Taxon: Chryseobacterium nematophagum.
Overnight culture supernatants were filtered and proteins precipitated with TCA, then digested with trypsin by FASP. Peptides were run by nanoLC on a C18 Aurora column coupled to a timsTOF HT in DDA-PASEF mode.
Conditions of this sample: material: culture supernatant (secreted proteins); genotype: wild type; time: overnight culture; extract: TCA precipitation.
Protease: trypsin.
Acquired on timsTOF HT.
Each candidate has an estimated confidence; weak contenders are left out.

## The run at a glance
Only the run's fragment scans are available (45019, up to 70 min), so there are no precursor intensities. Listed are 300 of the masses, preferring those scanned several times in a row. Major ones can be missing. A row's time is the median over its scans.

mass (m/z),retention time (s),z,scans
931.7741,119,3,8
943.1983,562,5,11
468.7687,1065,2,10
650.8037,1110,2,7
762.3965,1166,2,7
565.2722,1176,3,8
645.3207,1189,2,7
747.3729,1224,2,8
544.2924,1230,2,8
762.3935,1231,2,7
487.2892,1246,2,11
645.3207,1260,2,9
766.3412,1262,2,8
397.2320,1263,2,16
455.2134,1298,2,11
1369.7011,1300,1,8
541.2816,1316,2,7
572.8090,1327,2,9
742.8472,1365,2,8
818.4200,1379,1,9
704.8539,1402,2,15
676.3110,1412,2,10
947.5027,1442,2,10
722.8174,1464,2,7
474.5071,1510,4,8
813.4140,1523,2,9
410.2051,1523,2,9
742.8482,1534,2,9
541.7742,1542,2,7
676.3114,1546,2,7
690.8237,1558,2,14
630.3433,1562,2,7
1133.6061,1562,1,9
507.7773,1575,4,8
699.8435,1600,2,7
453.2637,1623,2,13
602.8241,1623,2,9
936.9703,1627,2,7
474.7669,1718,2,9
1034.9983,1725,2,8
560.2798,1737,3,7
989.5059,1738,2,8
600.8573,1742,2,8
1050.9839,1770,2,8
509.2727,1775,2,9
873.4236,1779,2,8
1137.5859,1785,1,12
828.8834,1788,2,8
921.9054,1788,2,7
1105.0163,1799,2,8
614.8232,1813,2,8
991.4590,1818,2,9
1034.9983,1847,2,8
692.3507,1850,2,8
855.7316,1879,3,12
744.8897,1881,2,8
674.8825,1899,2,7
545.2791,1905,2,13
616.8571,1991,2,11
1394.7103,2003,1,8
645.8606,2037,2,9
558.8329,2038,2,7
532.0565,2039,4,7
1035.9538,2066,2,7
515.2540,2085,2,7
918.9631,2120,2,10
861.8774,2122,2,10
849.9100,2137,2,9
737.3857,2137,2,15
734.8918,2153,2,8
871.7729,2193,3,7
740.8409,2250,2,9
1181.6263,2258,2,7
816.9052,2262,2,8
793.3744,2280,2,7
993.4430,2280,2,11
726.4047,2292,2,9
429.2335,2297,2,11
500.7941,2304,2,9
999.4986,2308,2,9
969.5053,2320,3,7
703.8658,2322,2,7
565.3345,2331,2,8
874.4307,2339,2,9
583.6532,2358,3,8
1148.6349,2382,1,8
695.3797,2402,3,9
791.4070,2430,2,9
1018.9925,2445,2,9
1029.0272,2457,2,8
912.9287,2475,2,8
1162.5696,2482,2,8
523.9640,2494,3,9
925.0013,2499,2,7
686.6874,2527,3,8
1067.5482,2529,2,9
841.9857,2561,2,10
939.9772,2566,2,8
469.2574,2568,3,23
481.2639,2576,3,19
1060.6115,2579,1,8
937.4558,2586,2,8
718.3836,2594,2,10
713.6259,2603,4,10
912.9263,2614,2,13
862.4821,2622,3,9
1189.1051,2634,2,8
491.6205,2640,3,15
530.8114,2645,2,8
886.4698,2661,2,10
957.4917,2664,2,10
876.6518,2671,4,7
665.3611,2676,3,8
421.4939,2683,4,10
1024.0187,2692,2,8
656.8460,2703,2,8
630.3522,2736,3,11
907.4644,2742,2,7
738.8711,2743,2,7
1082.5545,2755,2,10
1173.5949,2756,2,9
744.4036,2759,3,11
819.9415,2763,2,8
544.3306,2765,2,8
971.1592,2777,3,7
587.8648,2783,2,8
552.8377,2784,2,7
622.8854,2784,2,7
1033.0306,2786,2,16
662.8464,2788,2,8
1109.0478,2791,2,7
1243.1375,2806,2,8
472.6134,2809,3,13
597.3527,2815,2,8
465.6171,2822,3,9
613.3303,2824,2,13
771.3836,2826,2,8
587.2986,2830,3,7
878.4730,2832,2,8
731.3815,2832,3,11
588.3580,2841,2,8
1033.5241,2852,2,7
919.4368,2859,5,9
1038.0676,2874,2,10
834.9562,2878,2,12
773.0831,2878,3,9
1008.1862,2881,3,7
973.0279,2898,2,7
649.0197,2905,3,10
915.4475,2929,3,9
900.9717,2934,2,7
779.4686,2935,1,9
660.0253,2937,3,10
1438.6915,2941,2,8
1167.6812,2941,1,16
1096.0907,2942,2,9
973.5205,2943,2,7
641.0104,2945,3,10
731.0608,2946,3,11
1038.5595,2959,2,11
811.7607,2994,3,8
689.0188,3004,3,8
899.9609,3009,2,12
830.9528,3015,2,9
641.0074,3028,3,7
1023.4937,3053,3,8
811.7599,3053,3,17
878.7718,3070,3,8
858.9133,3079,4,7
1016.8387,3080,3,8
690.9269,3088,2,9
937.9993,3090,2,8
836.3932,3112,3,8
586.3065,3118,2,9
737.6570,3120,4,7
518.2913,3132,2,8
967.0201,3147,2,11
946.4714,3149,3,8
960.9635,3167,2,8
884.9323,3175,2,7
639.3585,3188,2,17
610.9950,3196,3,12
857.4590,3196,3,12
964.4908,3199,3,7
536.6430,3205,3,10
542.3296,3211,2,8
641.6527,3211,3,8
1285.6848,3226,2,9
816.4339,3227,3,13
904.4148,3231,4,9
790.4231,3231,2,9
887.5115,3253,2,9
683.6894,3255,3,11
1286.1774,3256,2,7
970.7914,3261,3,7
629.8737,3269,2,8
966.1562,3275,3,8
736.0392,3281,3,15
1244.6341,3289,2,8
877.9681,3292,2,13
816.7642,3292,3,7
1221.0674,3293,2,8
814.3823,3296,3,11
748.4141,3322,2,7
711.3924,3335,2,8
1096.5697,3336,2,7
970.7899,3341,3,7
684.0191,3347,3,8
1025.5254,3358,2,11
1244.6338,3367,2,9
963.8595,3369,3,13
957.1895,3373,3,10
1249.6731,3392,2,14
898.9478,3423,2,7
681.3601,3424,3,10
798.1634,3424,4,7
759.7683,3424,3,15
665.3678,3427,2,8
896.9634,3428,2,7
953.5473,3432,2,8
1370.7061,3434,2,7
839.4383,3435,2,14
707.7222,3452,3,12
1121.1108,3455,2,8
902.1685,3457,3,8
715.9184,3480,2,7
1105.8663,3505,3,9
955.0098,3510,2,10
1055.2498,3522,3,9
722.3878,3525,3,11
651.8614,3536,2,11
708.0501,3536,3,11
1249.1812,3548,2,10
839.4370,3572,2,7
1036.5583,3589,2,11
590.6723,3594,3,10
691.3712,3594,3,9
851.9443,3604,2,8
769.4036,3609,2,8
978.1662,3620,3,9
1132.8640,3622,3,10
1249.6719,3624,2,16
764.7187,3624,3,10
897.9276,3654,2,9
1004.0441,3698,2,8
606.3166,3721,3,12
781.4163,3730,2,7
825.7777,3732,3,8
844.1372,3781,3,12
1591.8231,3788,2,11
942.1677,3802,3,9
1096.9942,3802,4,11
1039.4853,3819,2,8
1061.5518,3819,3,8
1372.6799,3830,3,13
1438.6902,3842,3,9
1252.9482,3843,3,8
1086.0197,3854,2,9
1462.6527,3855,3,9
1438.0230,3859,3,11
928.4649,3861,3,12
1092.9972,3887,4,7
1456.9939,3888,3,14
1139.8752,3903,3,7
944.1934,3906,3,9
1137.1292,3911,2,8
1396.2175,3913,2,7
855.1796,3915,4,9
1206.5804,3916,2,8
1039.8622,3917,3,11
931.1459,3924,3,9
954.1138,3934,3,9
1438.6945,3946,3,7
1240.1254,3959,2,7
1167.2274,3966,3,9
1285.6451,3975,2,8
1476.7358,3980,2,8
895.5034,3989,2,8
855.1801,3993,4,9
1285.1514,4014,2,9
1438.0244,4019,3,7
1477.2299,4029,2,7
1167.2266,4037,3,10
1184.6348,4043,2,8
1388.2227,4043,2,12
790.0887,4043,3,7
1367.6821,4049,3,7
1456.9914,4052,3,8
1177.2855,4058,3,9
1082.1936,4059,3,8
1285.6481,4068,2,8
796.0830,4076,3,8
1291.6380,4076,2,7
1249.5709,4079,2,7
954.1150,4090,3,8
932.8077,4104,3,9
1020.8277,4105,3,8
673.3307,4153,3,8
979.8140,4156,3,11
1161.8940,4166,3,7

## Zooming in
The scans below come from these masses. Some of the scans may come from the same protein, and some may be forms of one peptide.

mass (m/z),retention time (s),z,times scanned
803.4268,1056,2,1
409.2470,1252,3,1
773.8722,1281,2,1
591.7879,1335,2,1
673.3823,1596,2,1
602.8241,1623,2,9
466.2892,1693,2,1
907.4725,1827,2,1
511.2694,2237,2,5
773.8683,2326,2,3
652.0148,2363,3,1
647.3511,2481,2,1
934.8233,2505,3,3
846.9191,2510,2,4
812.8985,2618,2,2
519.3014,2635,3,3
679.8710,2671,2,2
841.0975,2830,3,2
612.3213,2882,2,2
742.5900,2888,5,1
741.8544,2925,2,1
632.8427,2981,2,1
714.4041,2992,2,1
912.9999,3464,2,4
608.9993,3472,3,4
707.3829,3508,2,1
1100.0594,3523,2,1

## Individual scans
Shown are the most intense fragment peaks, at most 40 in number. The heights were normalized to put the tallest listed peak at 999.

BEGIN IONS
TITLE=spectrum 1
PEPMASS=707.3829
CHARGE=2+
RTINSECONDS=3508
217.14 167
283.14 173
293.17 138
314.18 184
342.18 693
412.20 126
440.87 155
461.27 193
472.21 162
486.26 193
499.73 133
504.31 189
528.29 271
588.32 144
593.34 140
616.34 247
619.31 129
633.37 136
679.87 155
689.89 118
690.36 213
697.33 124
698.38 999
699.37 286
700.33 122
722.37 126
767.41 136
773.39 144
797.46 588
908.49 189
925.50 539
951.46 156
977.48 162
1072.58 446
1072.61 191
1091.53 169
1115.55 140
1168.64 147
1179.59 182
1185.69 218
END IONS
Assignments:
- 314.18: a3
- 342.18: b3
- 528.29: y4
- 593.34: y10++
- 698.38: y6
- 773.39: b7
- 797.46: y7
- 908.49: y8-NH3
- 925.50: y8
- 1072.58: y9
- 1168.64: y10-NH3
- 1185.69: y10
Top candidate: NNLFQVGLAYKF
Est. probability: 0.99
From: PorT family protein (D1632_11100, A0A3M7LDX3)

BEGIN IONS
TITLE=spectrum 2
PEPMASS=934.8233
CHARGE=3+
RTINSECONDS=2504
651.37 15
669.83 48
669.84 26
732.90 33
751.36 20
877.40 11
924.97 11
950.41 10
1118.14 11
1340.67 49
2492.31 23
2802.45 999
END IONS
Assignments:
- 651.37: b12++
- 669.83: y12++
- 732.90: b13++
- 751.36: y13++
- 924.97: y16++
- 2802.45: parent
Top candidate: IAEGNSILRPIHYPPITEEPDDAVR
Est. probability: 0.60
Close rivals: anything else [0.40]
From: 2-oxoglutarate-dependent ethylene/succinate-forming enzyme (D1632_01545, A0A3M7LGM6), if the peptide is right

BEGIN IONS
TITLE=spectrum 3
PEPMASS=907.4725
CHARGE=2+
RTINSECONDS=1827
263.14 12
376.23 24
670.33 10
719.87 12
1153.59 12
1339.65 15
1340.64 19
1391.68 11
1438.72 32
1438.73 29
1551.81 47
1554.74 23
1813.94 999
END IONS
Assignments:
- 263.14: b2
- 376.23: b3
- 670.33: y12++
- 719.87: y13++
- 1153.59: y10
- 1339.65: y12
- 1340.64: y12 13C
- 1391.68: b13
- 1438.72: y13
- 1551.81: y14
- 1554.74: b14
- 1813.94: parent
Top candidate: VYIVADSDKTNANYIK
Est. probability: 0.90
From: LysM peptidoglycan-binding domain-containing protein (D1632_03620, A0A3M7LFW1)

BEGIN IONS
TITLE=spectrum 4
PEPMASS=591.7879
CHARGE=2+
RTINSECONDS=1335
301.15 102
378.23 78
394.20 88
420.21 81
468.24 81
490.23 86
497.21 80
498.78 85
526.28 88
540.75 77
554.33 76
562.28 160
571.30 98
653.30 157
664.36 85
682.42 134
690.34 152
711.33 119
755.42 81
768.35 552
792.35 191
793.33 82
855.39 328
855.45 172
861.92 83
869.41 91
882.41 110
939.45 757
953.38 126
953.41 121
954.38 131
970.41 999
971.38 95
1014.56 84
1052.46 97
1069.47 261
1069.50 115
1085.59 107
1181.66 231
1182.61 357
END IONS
Assignments:
- 468.24: y4
- 711.33: y6
- 768.35: y7
- 855.39: y8
- 953.38: y9-NH3
- 954.38: y9-NH3 13C
- 970.41: y9
- 1052.46: y10-NH3
- 1069.47: y10
Top candidate: IVDSGNESSFK
Est. probability: 0.99
From: LysM peptidoglycan-binding domain-containing protein (D1632_03620, A0A3M7LFW1)

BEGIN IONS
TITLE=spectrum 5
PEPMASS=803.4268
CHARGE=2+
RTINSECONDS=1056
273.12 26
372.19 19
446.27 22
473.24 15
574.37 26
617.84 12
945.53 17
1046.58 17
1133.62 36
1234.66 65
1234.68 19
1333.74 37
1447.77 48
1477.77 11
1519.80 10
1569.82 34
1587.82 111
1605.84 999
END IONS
Assignments:
- 273.12: b3
- 372.19: b4
- 446.27: y4
- 473.24: b5
- 574.37: y5
- 617.84: y11++
- 945.53: y8
- 1046.58: y9
- 1133.62: y10
- 1234.66: y11
- 1333.74: y12
- 1447.77: y13
- 1605.84: parent
Top candidate: SANVTSTEEIKGNKK
Est. probability: 0.99
From: LysM peptidoglycan-binding domain-containing protein (D1632_03620, A0A3M7LFW1)

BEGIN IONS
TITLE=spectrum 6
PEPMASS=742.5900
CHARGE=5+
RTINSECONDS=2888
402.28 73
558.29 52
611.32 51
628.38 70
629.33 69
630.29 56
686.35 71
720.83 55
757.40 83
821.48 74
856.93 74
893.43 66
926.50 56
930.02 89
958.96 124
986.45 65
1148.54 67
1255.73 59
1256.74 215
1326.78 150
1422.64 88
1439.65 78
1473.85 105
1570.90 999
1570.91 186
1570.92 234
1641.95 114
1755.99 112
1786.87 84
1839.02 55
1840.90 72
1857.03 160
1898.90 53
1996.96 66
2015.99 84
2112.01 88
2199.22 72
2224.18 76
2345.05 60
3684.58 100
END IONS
Assignments:
- 402.28: y3
- 628.38: y11++
- 821.48: y15++
- 1148.54: b10
- 1255.73: y11
- 1326.78: y12
- 1422.64: b12-NH3
- 1439.65: b12
- 1473.85: y13
- 1570.90: y14
- 1641.95: y15
- 1755.99: y16
- 1839.02: y17-H2O
- 1857.03: y17
- 2199.22: y21
Top candidate: QLTFNTQSNNQYAAGTLTNAPFAPIALTDKDKVR
Est. probability: 0.90
From: PorT family protein (D1632_08980, A0A3M7LCG6)

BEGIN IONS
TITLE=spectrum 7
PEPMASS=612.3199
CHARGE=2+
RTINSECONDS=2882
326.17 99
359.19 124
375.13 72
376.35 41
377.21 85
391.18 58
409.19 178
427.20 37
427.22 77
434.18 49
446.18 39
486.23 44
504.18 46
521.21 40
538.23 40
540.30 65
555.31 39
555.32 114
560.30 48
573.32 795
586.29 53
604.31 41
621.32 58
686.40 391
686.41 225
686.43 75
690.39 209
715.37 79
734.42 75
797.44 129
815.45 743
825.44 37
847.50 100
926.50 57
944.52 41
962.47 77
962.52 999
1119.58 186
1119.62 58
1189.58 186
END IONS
Assignments:
- 326.17: int. PVE
- 359.19: y3-H2O
- 377.21: y3
- 391.18: b3-H2O
- 409.19: b3
- 427.22: int. PVET
- 521.21: b4-NH3
- 538.23: b4
- 555.31: y5-H2O
- 573.32: y5
- 686.40: y6
- 797.44: y7-H2O
- 815.45: y7
- 944.52: y8-H2O
- 962.52: y8
Top candidate: NFFELPVETK
Est. probability: 0.99
From: 2-oxoglutarate-dependent ethylene/succinate-forming enzyme (D1632_01545, A0A3M7LGM6)

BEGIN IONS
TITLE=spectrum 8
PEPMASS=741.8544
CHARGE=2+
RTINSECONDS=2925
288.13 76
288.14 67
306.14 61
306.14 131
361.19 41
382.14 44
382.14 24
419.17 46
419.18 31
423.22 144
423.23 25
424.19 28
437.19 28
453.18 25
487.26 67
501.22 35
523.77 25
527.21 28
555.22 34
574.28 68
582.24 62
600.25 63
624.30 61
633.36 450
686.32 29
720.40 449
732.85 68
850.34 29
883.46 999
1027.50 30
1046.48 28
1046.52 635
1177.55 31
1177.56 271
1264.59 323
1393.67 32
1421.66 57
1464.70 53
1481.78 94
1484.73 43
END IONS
Assignments:
- 288.13: b3-H2O
- 306.14: b3
- 382.14: int. SMY
- 419.17: b4-H2O
- 423.22: y3
- 437.19: b4
- 582.24: b5-H2O
- 600.25: b5
- 633.36: y5
- 720.40: y6
- 732.85: parent-H2O++
- 850.34: b7
- 883.46: y7
- 1046.52: y8
- 1177.56: y9
- 1264.59: y10
Top candidate: AFSMYYSPIFEK
Est. probability: 0.99
From: LysM peptidoglycan-binding domain-containing protein (D1632_03620, A0A3M7LFW1)

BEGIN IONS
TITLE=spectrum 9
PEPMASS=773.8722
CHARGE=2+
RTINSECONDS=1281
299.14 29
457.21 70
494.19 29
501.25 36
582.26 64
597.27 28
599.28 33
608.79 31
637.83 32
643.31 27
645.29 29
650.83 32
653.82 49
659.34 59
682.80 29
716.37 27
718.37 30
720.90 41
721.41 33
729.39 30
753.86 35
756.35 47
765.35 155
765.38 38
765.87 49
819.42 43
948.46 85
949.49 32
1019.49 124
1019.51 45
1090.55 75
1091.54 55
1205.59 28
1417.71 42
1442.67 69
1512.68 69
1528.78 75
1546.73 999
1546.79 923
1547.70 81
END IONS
Assignments:
- 457.21: b4
- 501.25: y9-H2O++
- 582.26: b6-NH3
- 599.28: b6
- 650.83: y12-NH3++
- 659.34: y12++
- 765.35: parent-NH3++
- 819.42: y7
- 948.46: y8
- 1019.49: y9
- 1090.55: y10
- 1546.73: parent
Top candidate: DNLNAAEDNSDLKK
Est. probability: 0.90
From: Chromosomal replication initiator protein DnaA (dnaA, A0A3M7TFP9)

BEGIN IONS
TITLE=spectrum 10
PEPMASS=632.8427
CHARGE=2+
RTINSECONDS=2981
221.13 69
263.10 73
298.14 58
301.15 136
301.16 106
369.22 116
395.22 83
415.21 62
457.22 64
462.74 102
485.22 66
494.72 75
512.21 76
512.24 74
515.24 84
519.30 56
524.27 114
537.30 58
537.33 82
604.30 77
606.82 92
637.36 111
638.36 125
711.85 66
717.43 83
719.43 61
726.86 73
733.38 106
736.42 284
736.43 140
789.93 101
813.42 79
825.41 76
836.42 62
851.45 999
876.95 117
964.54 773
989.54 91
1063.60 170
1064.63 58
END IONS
Assignments:
- 301.15: b3
- 395.22: y3
- 512.24: b5-NH3
- 524.27: y4
- 637.36: y5
- 736.42: y6
- 851.45: y7
- 964.54: y8
- 1063.60: y9
Top candidate: SNVIDVLEFTK
Est. probability: 0.99
From: LysM peptidoglycan-binding domain-containing protein (D1632_03620, A0A3M7LFW1)

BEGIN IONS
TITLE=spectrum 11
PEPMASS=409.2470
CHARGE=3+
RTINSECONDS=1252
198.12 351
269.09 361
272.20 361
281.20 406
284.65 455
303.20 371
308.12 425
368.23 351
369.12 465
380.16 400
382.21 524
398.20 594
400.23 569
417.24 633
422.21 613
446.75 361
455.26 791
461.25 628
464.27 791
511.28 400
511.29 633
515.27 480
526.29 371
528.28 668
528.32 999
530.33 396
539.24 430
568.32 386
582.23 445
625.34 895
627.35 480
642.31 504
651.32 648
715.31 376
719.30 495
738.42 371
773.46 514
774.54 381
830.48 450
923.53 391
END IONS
Assignments:
- 281.20: b3-H2O
- 303.20: y3
- 417.24: y4
- 455.26: y9-H2O++
- 464.27: y9++
- 511.29: int. PGDKI
- 528.32: y10++
- 530.33: y5
- 625.34: int. PGDKIN
- 773.46: y7
- 830.48: y8
- 923.53: b9
Top candidate: GLKPGDKINVGK
Est. probability: 0.99
From: LysM peptidoglycan-binding domain-containing protein (D1632_03620, A0A3M7LFW1)

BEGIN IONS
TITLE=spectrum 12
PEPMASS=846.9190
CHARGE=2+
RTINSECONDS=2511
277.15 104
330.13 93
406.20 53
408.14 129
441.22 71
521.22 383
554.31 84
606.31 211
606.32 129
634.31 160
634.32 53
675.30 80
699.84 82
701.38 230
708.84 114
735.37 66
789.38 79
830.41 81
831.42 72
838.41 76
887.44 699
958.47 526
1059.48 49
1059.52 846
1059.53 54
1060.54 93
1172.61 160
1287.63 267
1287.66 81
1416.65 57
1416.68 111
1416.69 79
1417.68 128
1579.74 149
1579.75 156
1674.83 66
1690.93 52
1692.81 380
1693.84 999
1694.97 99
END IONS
Assignments:
- 277.15: b2
- 406.20: b3
- 408.14: int. YED
- 441.22: y3
- 521.22: b4
- 554.31: y4
- 606.31: a5
- 634.31: b5
- 699.84: y12-H2O++
- 701.38: y5
- 708.84: y12++
- 735.37: b6
- 830.41: y6
- 838.41: parent-NH3++
- 887.44: y7
- 958.47: y8
- 1059.52: y9
- 1172.61: y10
- 1287.63: y11
- 1416.68: y12
- 1417.68: y12 13C
- 1579.74: y13
- 1692.81: parent
Top candidate: LYEDITAGEFLHER
Est. probability: 0.99
From: 2-oxoglutarate-dependent ethylene/succinate-forming enzyme (D1632_01545, A0A3M7LGM6)

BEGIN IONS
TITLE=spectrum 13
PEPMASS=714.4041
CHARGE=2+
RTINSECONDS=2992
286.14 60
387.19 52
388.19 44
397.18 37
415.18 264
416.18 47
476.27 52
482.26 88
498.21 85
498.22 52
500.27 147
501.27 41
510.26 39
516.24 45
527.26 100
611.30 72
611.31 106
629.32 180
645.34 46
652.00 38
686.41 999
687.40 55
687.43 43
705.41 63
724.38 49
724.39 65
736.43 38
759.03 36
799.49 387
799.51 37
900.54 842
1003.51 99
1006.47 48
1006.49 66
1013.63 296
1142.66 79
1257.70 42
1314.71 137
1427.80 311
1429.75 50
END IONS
Assignments:
- 286.14: b3
- 397.18: b4-H2O
- 415.18: b4
- 476.27: y4
- 510.26: b5-H2O
- 611.30: b6-H2O
- 629.32: b6
- 686.41: y6
- 724.39: b7-H2O
- 799.49: y7
- 900.54: y8
- 1013.63: y9
- 1142.66: y10
- 1257.70: y11
- 1314.71: y12
- 1427.80: parent
Top candidate: IGDEITLPLESIK
Est. probability: 0.99
From: LysM peptidoglycan-binding domain-containing protein (D1632_03620, A0A3M7LFW1)

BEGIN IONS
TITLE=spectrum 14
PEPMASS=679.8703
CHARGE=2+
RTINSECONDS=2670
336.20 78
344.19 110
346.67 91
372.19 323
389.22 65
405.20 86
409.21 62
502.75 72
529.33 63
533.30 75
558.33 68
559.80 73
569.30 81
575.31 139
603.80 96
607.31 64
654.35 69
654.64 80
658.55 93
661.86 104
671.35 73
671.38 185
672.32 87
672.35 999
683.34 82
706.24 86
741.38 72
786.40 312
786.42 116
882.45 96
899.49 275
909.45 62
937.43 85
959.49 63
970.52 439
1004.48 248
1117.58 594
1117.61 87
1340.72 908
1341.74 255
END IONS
Assignments:
- 372.19: b3-NH3
- 389.22: b3
- 405.20: y3
- 575.31: y5
- 654.35: y6-H2O
- 671.35: parent-NH3++
- 672.35: y6
- 786.40: y7
- 882.45: y8-NH3
- 899.49: y8
- 970.52: y9
- 1117.58: y10
Top candidate: QLFALNPGLEEK
Est. probability: 0.99
From: LysM peptidoglycan-binding domain-containing protein (D1632_03620, A0A3M7LFW1)

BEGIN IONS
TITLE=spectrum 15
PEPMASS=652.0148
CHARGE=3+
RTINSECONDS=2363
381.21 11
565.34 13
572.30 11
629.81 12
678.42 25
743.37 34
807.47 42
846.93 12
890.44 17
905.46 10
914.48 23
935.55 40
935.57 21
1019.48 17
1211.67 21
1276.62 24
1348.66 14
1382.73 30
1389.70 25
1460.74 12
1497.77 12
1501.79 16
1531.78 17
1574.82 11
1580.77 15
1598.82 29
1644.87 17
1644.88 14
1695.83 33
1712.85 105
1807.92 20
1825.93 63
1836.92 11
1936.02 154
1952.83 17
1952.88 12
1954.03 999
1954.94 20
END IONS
Assignments:
- 381.21: y3
- 565.34: y5
- 572.30: b5
- 629.81: b11-H2O++
- 678.42: y6
- 743.37: b7
- 807.47: y7
- 890.44: b8
- 935.55: y8
- 1019.48: b9
- 1211.67: y10
- 1276.62: b11
- 1382.73: y12
- 1389.70: b12
- 1497.77: y13
- 1580.77: y14-H2O
- 1598.82: y14
- 1644.87: b15
- 1695.83: y15-NH3
- 1712.85: y15
- 1807.92: b16
- 1825.93: y16
- 1954.03: parent
Top candidate: KINTDGNFEKEILAAYK
Est. probability: 0.99
From: LysM peptidoglycan-binding domain-containing protein (D1632_03620, A0A3M7LFW1)

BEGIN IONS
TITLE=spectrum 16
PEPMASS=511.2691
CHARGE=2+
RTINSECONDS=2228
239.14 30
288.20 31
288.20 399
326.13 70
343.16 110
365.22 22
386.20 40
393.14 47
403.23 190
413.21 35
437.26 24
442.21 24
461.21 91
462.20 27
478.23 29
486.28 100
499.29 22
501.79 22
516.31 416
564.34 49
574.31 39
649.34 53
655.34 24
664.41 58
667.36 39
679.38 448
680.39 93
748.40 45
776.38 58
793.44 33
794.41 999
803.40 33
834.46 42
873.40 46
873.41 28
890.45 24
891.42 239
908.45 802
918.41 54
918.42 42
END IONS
Assignments:
- 288.20: y2
- 326.13: b3-NH3
- 343.16: b3
- 386.20: y3-NH3
- 393.14: int. NDY
- 403.23: y3
- 499.29: y4-NH3
- 516.31: y4
- 679.38: y5
- 794.41: y6
- 891.42: y7-NH3
- 908.45: y7
Top candidate: LNDYLDLR
Est. probability: 0.99
From: PorT family protein (D1632_08980, A0A3M7LCG6)

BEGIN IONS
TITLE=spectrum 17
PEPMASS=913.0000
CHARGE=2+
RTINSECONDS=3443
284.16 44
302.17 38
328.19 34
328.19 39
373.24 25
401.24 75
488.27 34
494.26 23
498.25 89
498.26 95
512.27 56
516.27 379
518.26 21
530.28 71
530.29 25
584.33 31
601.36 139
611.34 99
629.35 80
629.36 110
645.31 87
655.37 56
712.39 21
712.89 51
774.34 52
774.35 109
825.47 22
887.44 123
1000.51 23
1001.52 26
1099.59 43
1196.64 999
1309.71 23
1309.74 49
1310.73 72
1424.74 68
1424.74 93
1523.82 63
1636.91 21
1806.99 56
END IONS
Assignments:
- 284.16: b3-H2O
- 302.17: b3
- 328.19: int. LVD
- 373.24: a4
- 401.24: b4
- 488.27: a5
- 498.25: y4
- 498.26: b5-H2O
- 516.27: b5
- 601.36: a6
- 611.34: b6-H2O
- 629.35: b6
- 645.31: y5
- 655.37: y11++
- 712.89: y12++
- 774.35: y6
- 825.47: b8
- 887.44: y7
- 1000.51: y8
- 1001.52: y8 13C
- 1099.59: y9
- 1196.64: y10
- 1309.71: y11
- 1309.74: b12-H2O
- 1424.74: y12
- 1523.82: y13
- 1636.91: y14
Top candidate: STLVDIPVLLEFHGER
Est. probability: 0.99
From: PorT family protein (D1632_08980, A0A3M7LCG6)

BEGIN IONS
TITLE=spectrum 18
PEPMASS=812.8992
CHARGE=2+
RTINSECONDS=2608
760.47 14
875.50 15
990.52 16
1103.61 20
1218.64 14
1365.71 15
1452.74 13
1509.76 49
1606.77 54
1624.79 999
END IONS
Assignments: no ion series assigned
Top candidate: unassigned
Part of the spectrum fits: NGSFDIDDRISLGSK (2+, m/z 812.40): y7 760.47, y8 875.50, y9 990.52, y10 1103.61, y11 1218.64, y12 1365.71, y13 1452.74, y14 1509.76

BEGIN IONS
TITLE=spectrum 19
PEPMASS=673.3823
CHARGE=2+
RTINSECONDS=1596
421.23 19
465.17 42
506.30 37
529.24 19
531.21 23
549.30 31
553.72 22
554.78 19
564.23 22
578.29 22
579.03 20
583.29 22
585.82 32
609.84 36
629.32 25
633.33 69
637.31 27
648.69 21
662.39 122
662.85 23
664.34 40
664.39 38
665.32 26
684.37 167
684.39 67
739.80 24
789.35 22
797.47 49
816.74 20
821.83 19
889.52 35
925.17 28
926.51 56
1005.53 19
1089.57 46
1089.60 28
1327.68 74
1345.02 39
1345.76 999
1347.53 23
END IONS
Assignments:
- 549.30: b4
- 662.39: b5
- 664.39: parent-H2O++
- 684.37: y7
- 797.47: y8
- 926.51: y9
- 1089.57: y10
- 1345.76: parent
Top candidate: KKYEIPGIGGQR
Est. probability: 0.90
From: 2-oxoglutarate-dependent ethylene/succinate-forming enzyme (D1632_01545, A0A3M7LGM6)

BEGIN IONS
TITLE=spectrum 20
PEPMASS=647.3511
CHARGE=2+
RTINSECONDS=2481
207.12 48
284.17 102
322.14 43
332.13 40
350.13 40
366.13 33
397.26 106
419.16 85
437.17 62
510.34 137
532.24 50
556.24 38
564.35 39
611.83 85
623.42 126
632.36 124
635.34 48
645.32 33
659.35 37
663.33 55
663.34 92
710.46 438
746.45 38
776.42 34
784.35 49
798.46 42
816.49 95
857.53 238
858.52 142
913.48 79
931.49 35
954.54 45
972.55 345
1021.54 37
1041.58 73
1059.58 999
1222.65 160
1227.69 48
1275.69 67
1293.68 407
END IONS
Assignments:
- 284.17: y2
- 322.14: b3
- 366.13: int. YSD
- 397.26: y3
- 419.16: b4-H2O
- 437.17: b4
- 510.34: y4
- 611.83: y10++
- 623.42: y5
- 710.46: y6
- 784.35: b7
- 857.53: y7
- 954.54: y8-H2O
- 972.55: y8
- 1041.58: y9-H2O
- 1059.58: y9
- 1222.65: y10
- 1293.68: parent
Top candidate: AYSDFSLLIHK
Est. probability: 0.99
From: DUF47 domain-containing protein (D1631_14760, A0A3M7LBC6)

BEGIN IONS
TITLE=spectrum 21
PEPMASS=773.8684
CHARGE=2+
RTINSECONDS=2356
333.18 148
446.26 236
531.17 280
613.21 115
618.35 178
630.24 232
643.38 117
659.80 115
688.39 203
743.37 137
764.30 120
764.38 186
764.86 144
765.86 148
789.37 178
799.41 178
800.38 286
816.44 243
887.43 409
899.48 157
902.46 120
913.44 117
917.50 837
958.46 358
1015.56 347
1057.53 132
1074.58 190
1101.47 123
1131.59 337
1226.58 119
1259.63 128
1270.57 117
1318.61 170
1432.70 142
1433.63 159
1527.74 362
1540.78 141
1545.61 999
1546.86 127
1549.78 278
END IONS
Assignments:
- 333.18: y3
- 446.26: y4
- 531.17: b5
- 613.21: b6-NH3
- 630.24: b6
- 688.39: y6
- 764.86: parent-H2O++
- 816.44: y7
- 899.48: y8-H2O
- 917.50: y8
- 1101.47: b10
- 1131.59: y10
Top candidate: N[+0.9840]GNEDVTQEIIDAK
Est. probability: 0.70
Close rivals: NGN[+0.9840]EDVTQEIIDAK [0.25]
From: Uncharacterized protein (D1632_06175, A0A3M7LB10)

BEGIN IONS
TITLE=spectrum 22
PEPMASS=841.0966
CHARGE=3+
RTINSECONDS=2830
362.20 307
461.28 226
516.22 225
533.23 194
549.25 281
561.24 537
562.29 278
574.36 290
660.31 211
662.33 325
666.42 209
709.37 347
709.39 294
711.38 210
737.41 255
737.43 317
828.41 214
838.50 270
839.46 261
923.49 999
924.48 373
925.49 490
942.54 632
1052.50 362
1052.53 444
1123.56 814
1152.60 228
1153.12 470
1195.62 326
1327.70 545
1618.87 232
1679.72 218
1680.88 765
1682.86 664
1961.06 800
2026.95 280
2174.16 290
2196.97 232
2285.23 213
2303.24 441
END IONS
Assignments:
- 362.20: y3
- 461.28: y4
- 561.24: b5
- 562.29: y10++
- 574.36: y5
- 660.31: b6
- 737.41: y6
- 828.41: b16++
- 923.49: y8
- 1052.53: y9
- 1123.56: y10
- 1327.70: b12
- 1618.87: y15
- 1961.06: y18
- 2174.16: y20
- 2285.23: y21-H2O
- 2303.24: y21
Top candidate: SMENVVDKPLLTAAEGEYIVQSK
Est. probability: 0.99
From: LysM peptidoglycan-binding domain-containing protein (D1632_03620, A0A3M7LFW1)

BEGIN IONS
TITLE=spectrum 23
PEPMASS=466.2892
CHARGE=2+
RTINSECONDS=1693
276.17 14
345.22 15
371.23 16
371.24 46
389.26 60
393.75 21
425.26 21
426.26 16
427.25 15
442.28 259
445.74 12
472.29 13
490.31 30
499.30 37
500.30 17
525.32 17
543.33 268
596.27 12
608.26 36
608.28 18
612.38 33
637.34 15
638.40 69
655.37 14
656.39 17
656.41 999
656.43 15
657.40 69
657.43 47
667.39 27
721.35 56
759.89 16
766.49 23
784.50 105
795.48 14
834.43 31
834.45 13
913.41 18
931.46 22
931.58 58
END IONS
Assignments:
- 276.17: b2
- 345.22: y3
- 371.24: b3-H2O
- 389.26: b3
- 442.28: y4
- 472.29: b4-H2O
- 490.31: b4
- 525.32: y5-H2O
- 543.33: y5
- 638.40: y6-H2O
- 656.41: y6
- 766.49: y7-H2O
- 784.50: y7
- 931.58: parent
Top candidate: FKLTPAVR
Est. probability: 0.99
From: PorT family protein (D1632_08980, A0A3M7LCG6)

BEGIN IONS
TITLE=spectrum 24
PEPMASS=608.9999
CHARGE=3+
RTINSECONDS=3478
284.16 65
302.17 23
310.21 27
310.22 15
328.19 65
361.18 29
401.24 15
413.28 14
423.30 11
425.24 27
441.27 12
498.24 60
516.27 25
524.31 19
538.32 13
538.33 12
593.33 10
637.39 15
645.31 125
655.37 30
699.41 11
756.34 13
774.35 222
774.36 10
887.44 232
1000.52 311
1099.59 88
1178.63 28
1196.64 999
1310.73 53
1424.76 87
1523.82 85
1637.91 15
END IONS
The same neutral mass as scan 17, at another charge. Recurring here: scan 17's y6, y7, y8, y9, y10, y11++, y12 and y13.
Assignments:
- 284.16: b3-H2O
- 302.17: b3
- 310.21: int. IPV
- 328.19: int. LVD
- 361.18: y3
- 401.24: b4
- 423.30: int. IPVL
- 425.24: int. VDIP
- 441.27: int. LVDI
- 498.24: y4
- 516.27: b5
- 645.31: y5
- 655.37: y11++
- 699.41: int. PVLLEF
- 756.34: y6-H2O
- 774.35: y6
- 887.44: y7
- 1000.52: y8
- 1099.59: y9
- 1178.63: y10-H2O
- 1196.64: y10
- 1424.76: y12
- 1523.82: y13
Top candidate: STLVDIPVLLEFHGER
Est. probability: 0.99
From: PorT family protein (D1632_08980, A0A3M7LCG6)

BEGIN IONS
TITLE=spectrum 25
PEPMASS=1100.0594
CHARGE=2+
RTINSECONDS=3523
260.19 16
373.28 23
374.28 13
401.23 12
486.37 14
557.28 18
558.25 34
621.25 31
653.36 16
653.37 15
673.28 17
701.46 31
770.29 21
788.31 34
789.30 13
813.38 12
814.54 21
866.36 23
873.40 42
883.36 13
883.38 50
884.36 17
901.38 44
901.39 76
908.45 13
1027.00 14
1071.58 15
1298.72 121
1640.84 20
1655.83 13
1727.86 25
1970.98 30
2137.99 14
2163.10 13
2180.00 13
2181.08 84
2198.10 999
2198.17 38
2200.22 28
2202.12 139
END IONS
Assignments:
- 260.19: y2
- 373.28: y3
- 486.37: y4
- 558.25: b6
- 673.28: b7
- 701.46: y6
- 770.29: b8-H2O
- 788.31: b8
- 814.54: y7
- 873.40: a9
- 883.38: b9-H2O
- 884.36: b9-NH3
- 901.39: b9
- 1298.72: y11
Top candidate: NGSVAEDDLPQ[+0.9840]EELTNIILK
Est. probability: 0.85
Close rivals: anything else [0.15]
From: Uncharacterized protein (D1632_06175, A0A3M7LB10)

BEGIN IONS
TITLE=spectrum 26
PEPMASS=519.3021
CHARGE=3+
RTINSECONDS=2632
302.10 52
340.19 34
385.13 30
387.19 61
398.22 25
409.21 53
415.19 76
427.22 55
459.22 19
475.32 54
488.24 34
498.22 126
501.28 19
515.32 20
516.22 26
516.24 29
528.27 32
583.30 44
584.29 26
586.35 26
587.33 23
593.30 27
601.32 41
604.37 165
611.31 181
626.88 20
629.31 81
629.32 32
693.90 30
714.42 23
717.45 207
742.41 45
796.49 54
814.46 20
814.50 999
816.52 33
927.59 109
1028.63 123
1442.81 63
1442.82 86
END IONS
Compared with scan 13, the neutral mass is about 128.09 Da heavier. Shared peaks include scan 13's b4 and b6. Shifted by that mass: scan 13's y4 to 604.37 (y5 here), y6 to 814.50 (y7 here), y7 to 927.59 (y8 here), y8 to 1028.63 (y9 here), y12 to 1442.81 (y13 here).
Assignments:
- 302.10: int. GDE
- 340.19: int. PLE
- 387.19: a4
- 415.19: b4
- 427.22: int. PLES
- 475.32: y4
- 528.27: b5
- 586.35: y5-H2O
- 587.33: y5-NH3
- 601.32: a6
- 604.37: y5
- 611.31: b6-H2O
- 626.88: y11-H2O++
- 629.31: b6
- 717.45: y6
- 742.41: b7
- 796.49: y7-H2O
- 814.50: y7
- 927.59: y8
- 1028.63: y9
- 1442.81: y13
Top candidate: IGDEITLPLESIKK
Est. probability: 0.99
From: LysM peptidoglycan-binding domain-containing protein (D1632_03620, A0A3M7LFW1)

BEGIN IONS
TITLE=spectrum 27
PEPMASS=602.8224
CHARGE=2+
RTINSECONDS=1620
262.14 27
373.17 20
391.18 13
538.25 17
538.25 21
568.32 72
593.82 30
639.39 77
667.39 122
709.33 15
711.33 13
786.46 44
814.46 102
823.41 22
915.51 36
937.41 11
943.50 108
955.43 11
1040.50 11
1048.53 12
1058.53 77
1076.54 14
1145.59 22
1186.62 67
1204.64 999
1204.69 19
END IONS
Assignments: no ion series assigned
Top candidate: not identified

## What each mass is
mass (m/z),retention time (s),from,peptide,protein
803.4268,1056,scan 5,SANVTSTEEIKGNKK,LysM peptidoglycan-binding domain-containing protein (A0A3M7LFW1)
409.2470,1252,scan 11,GLKPGDKINVGK,LysM peptidoglycan-binding domain-containing protein (A0A3M7LFW1)
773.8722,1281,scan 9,DNLNAAEDNSDLKK,dnaA
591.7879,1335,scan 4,IVDSGNESSFK,LysM peptidoglycan-binding domain-containing protein (A0A3M7LFW1)
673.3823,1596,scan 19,KKYEIPGIGGQR,2-oxoglutarate-dependent ethylene/succinate-forming enzyme (A0A3M7LGM6)
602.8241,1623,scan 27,unknown,-
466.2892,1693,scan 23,FKLTPAVR,PorT family protein (A0A3M7LCG6)
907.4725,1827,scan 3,VYIVADSDKTNANYIK,LysM peptidoglycan-binding domain-containing protein (A0A3M7LFW1)
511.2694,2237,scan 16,LNDYLDLR,PorT family protein (A0A3M7LCG6)
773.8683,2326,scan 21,N[+0.9840]GNEDVTQEIIDAK (site uncertain),Uncharacterized protein (A0A3M7LB10)
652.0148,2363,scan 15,KINTDGNFEKEILAAYK,LysM peptidoglycan-binding domain-containing protein (A0A3M7LFW1)
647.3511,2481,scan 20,AYSDFSLLIHK,DUF47 domain-containing protein (A0A3M7LBC6)
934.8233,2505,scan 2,IAEGNSILRPIHYPPITEEPDDAVR (uncertain),"2-oxoglutarate-dependent ethylene/succinate-forming enzyme (A0A3M7LGM6), if the peptide is right"
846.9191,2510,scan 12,LYEDITAGEFLHER,2-oxoglutarate-dependent ethylene/succinate-forming enzyme (A0A3M7LGM6)
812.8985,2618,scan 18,unknown,-
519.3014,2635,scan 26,IGDEITLPLESIKK,LysM peptidoglycan-binding domain-containing protein (A0A3M7LFW1)
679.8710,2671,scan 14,QLFALNPGLEEK,LysM peptidoglycan-binding domain-containing protein (A0A3M7LFW1)
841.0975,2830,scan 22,SMENVVDKPLLTAAEGEYIVQSK,LysM peptidoglycan-binding domain-containing protein (A0A3M7LFW1)
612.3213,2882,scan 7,NFFELPVETK,2-oxoglutarate-dependent ethylene/succinate-forming enzyme (A0A3M7LGM6)
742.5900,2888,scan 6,QLTFNTQSNNQYAAGTLTNAPFAPIALTDKDKVR,PorT family protein (A0A3M7LCG6)
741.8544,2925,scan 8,AFSMYYSPIFEK,LysM peptidoglycan-binding domain-containing protein (A0A3M7LFW1)
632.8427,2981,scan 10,SNVIDVLEFTK,LysM peptidoglycan-binding domain-containing protein (A0A3M7LFW1)
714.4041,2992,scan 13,IGDEITLPLESIK,LysM peptidoglycan-binding domain-containing protein (A0A3M7LFW1)
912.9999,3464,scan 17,STLVDIPVLLEFHGER,PorT family protein (A0A3M7LCG6)
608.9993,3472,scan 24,STLVDIPVLLEFHGER,PorT family protein (A0A3M7LCG6)
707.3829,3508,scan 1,NNLFQVGLAYKF,PorT family protein (A0A3M7LDX3)
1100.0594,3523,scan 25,NGSVAEDDLPQ[+0.9840]EELTNIILK,Uncharacterized protein (A0A3M7LB10)

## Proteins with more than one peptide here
- Scans 3, 4, 5, 8, 10, 11, 13, 14, 15, 22 and 26: 11 peptides of LysM peptidoglycan-binding domain-containing protein (D1632_03620, A0A3M7LFW1). These scans cover residues 114-127, 142-164, 180-218, 348-358, 379-389, 438-453, 519-530 and 547-563 of its 632 residues.
- Scans 6, 16, 17, 23 and 24: 4 peptides of PorT family protein (D1632_08980, A0A3M7LCG6). These scans cover residues 89-96, 107-140, 144-159 and 214-221 of its 260 residues.
- Scans 7, 12 and 19: 3 peptides of 2-oxoglutarate-dependent ethylene/succinate-forming enzyme (D1632_01545, A0A3M7LGM6). These scans cover residues 58-79 and 294-307 of its 316 residues. Scan 2 may belong here too.
- Scans 21 and 25: 2 peptides of Uncharacterized protein (D1632_06175, A0A3M7LB10). These scans cover residues 28-47 and 90-103 of its 198 residues.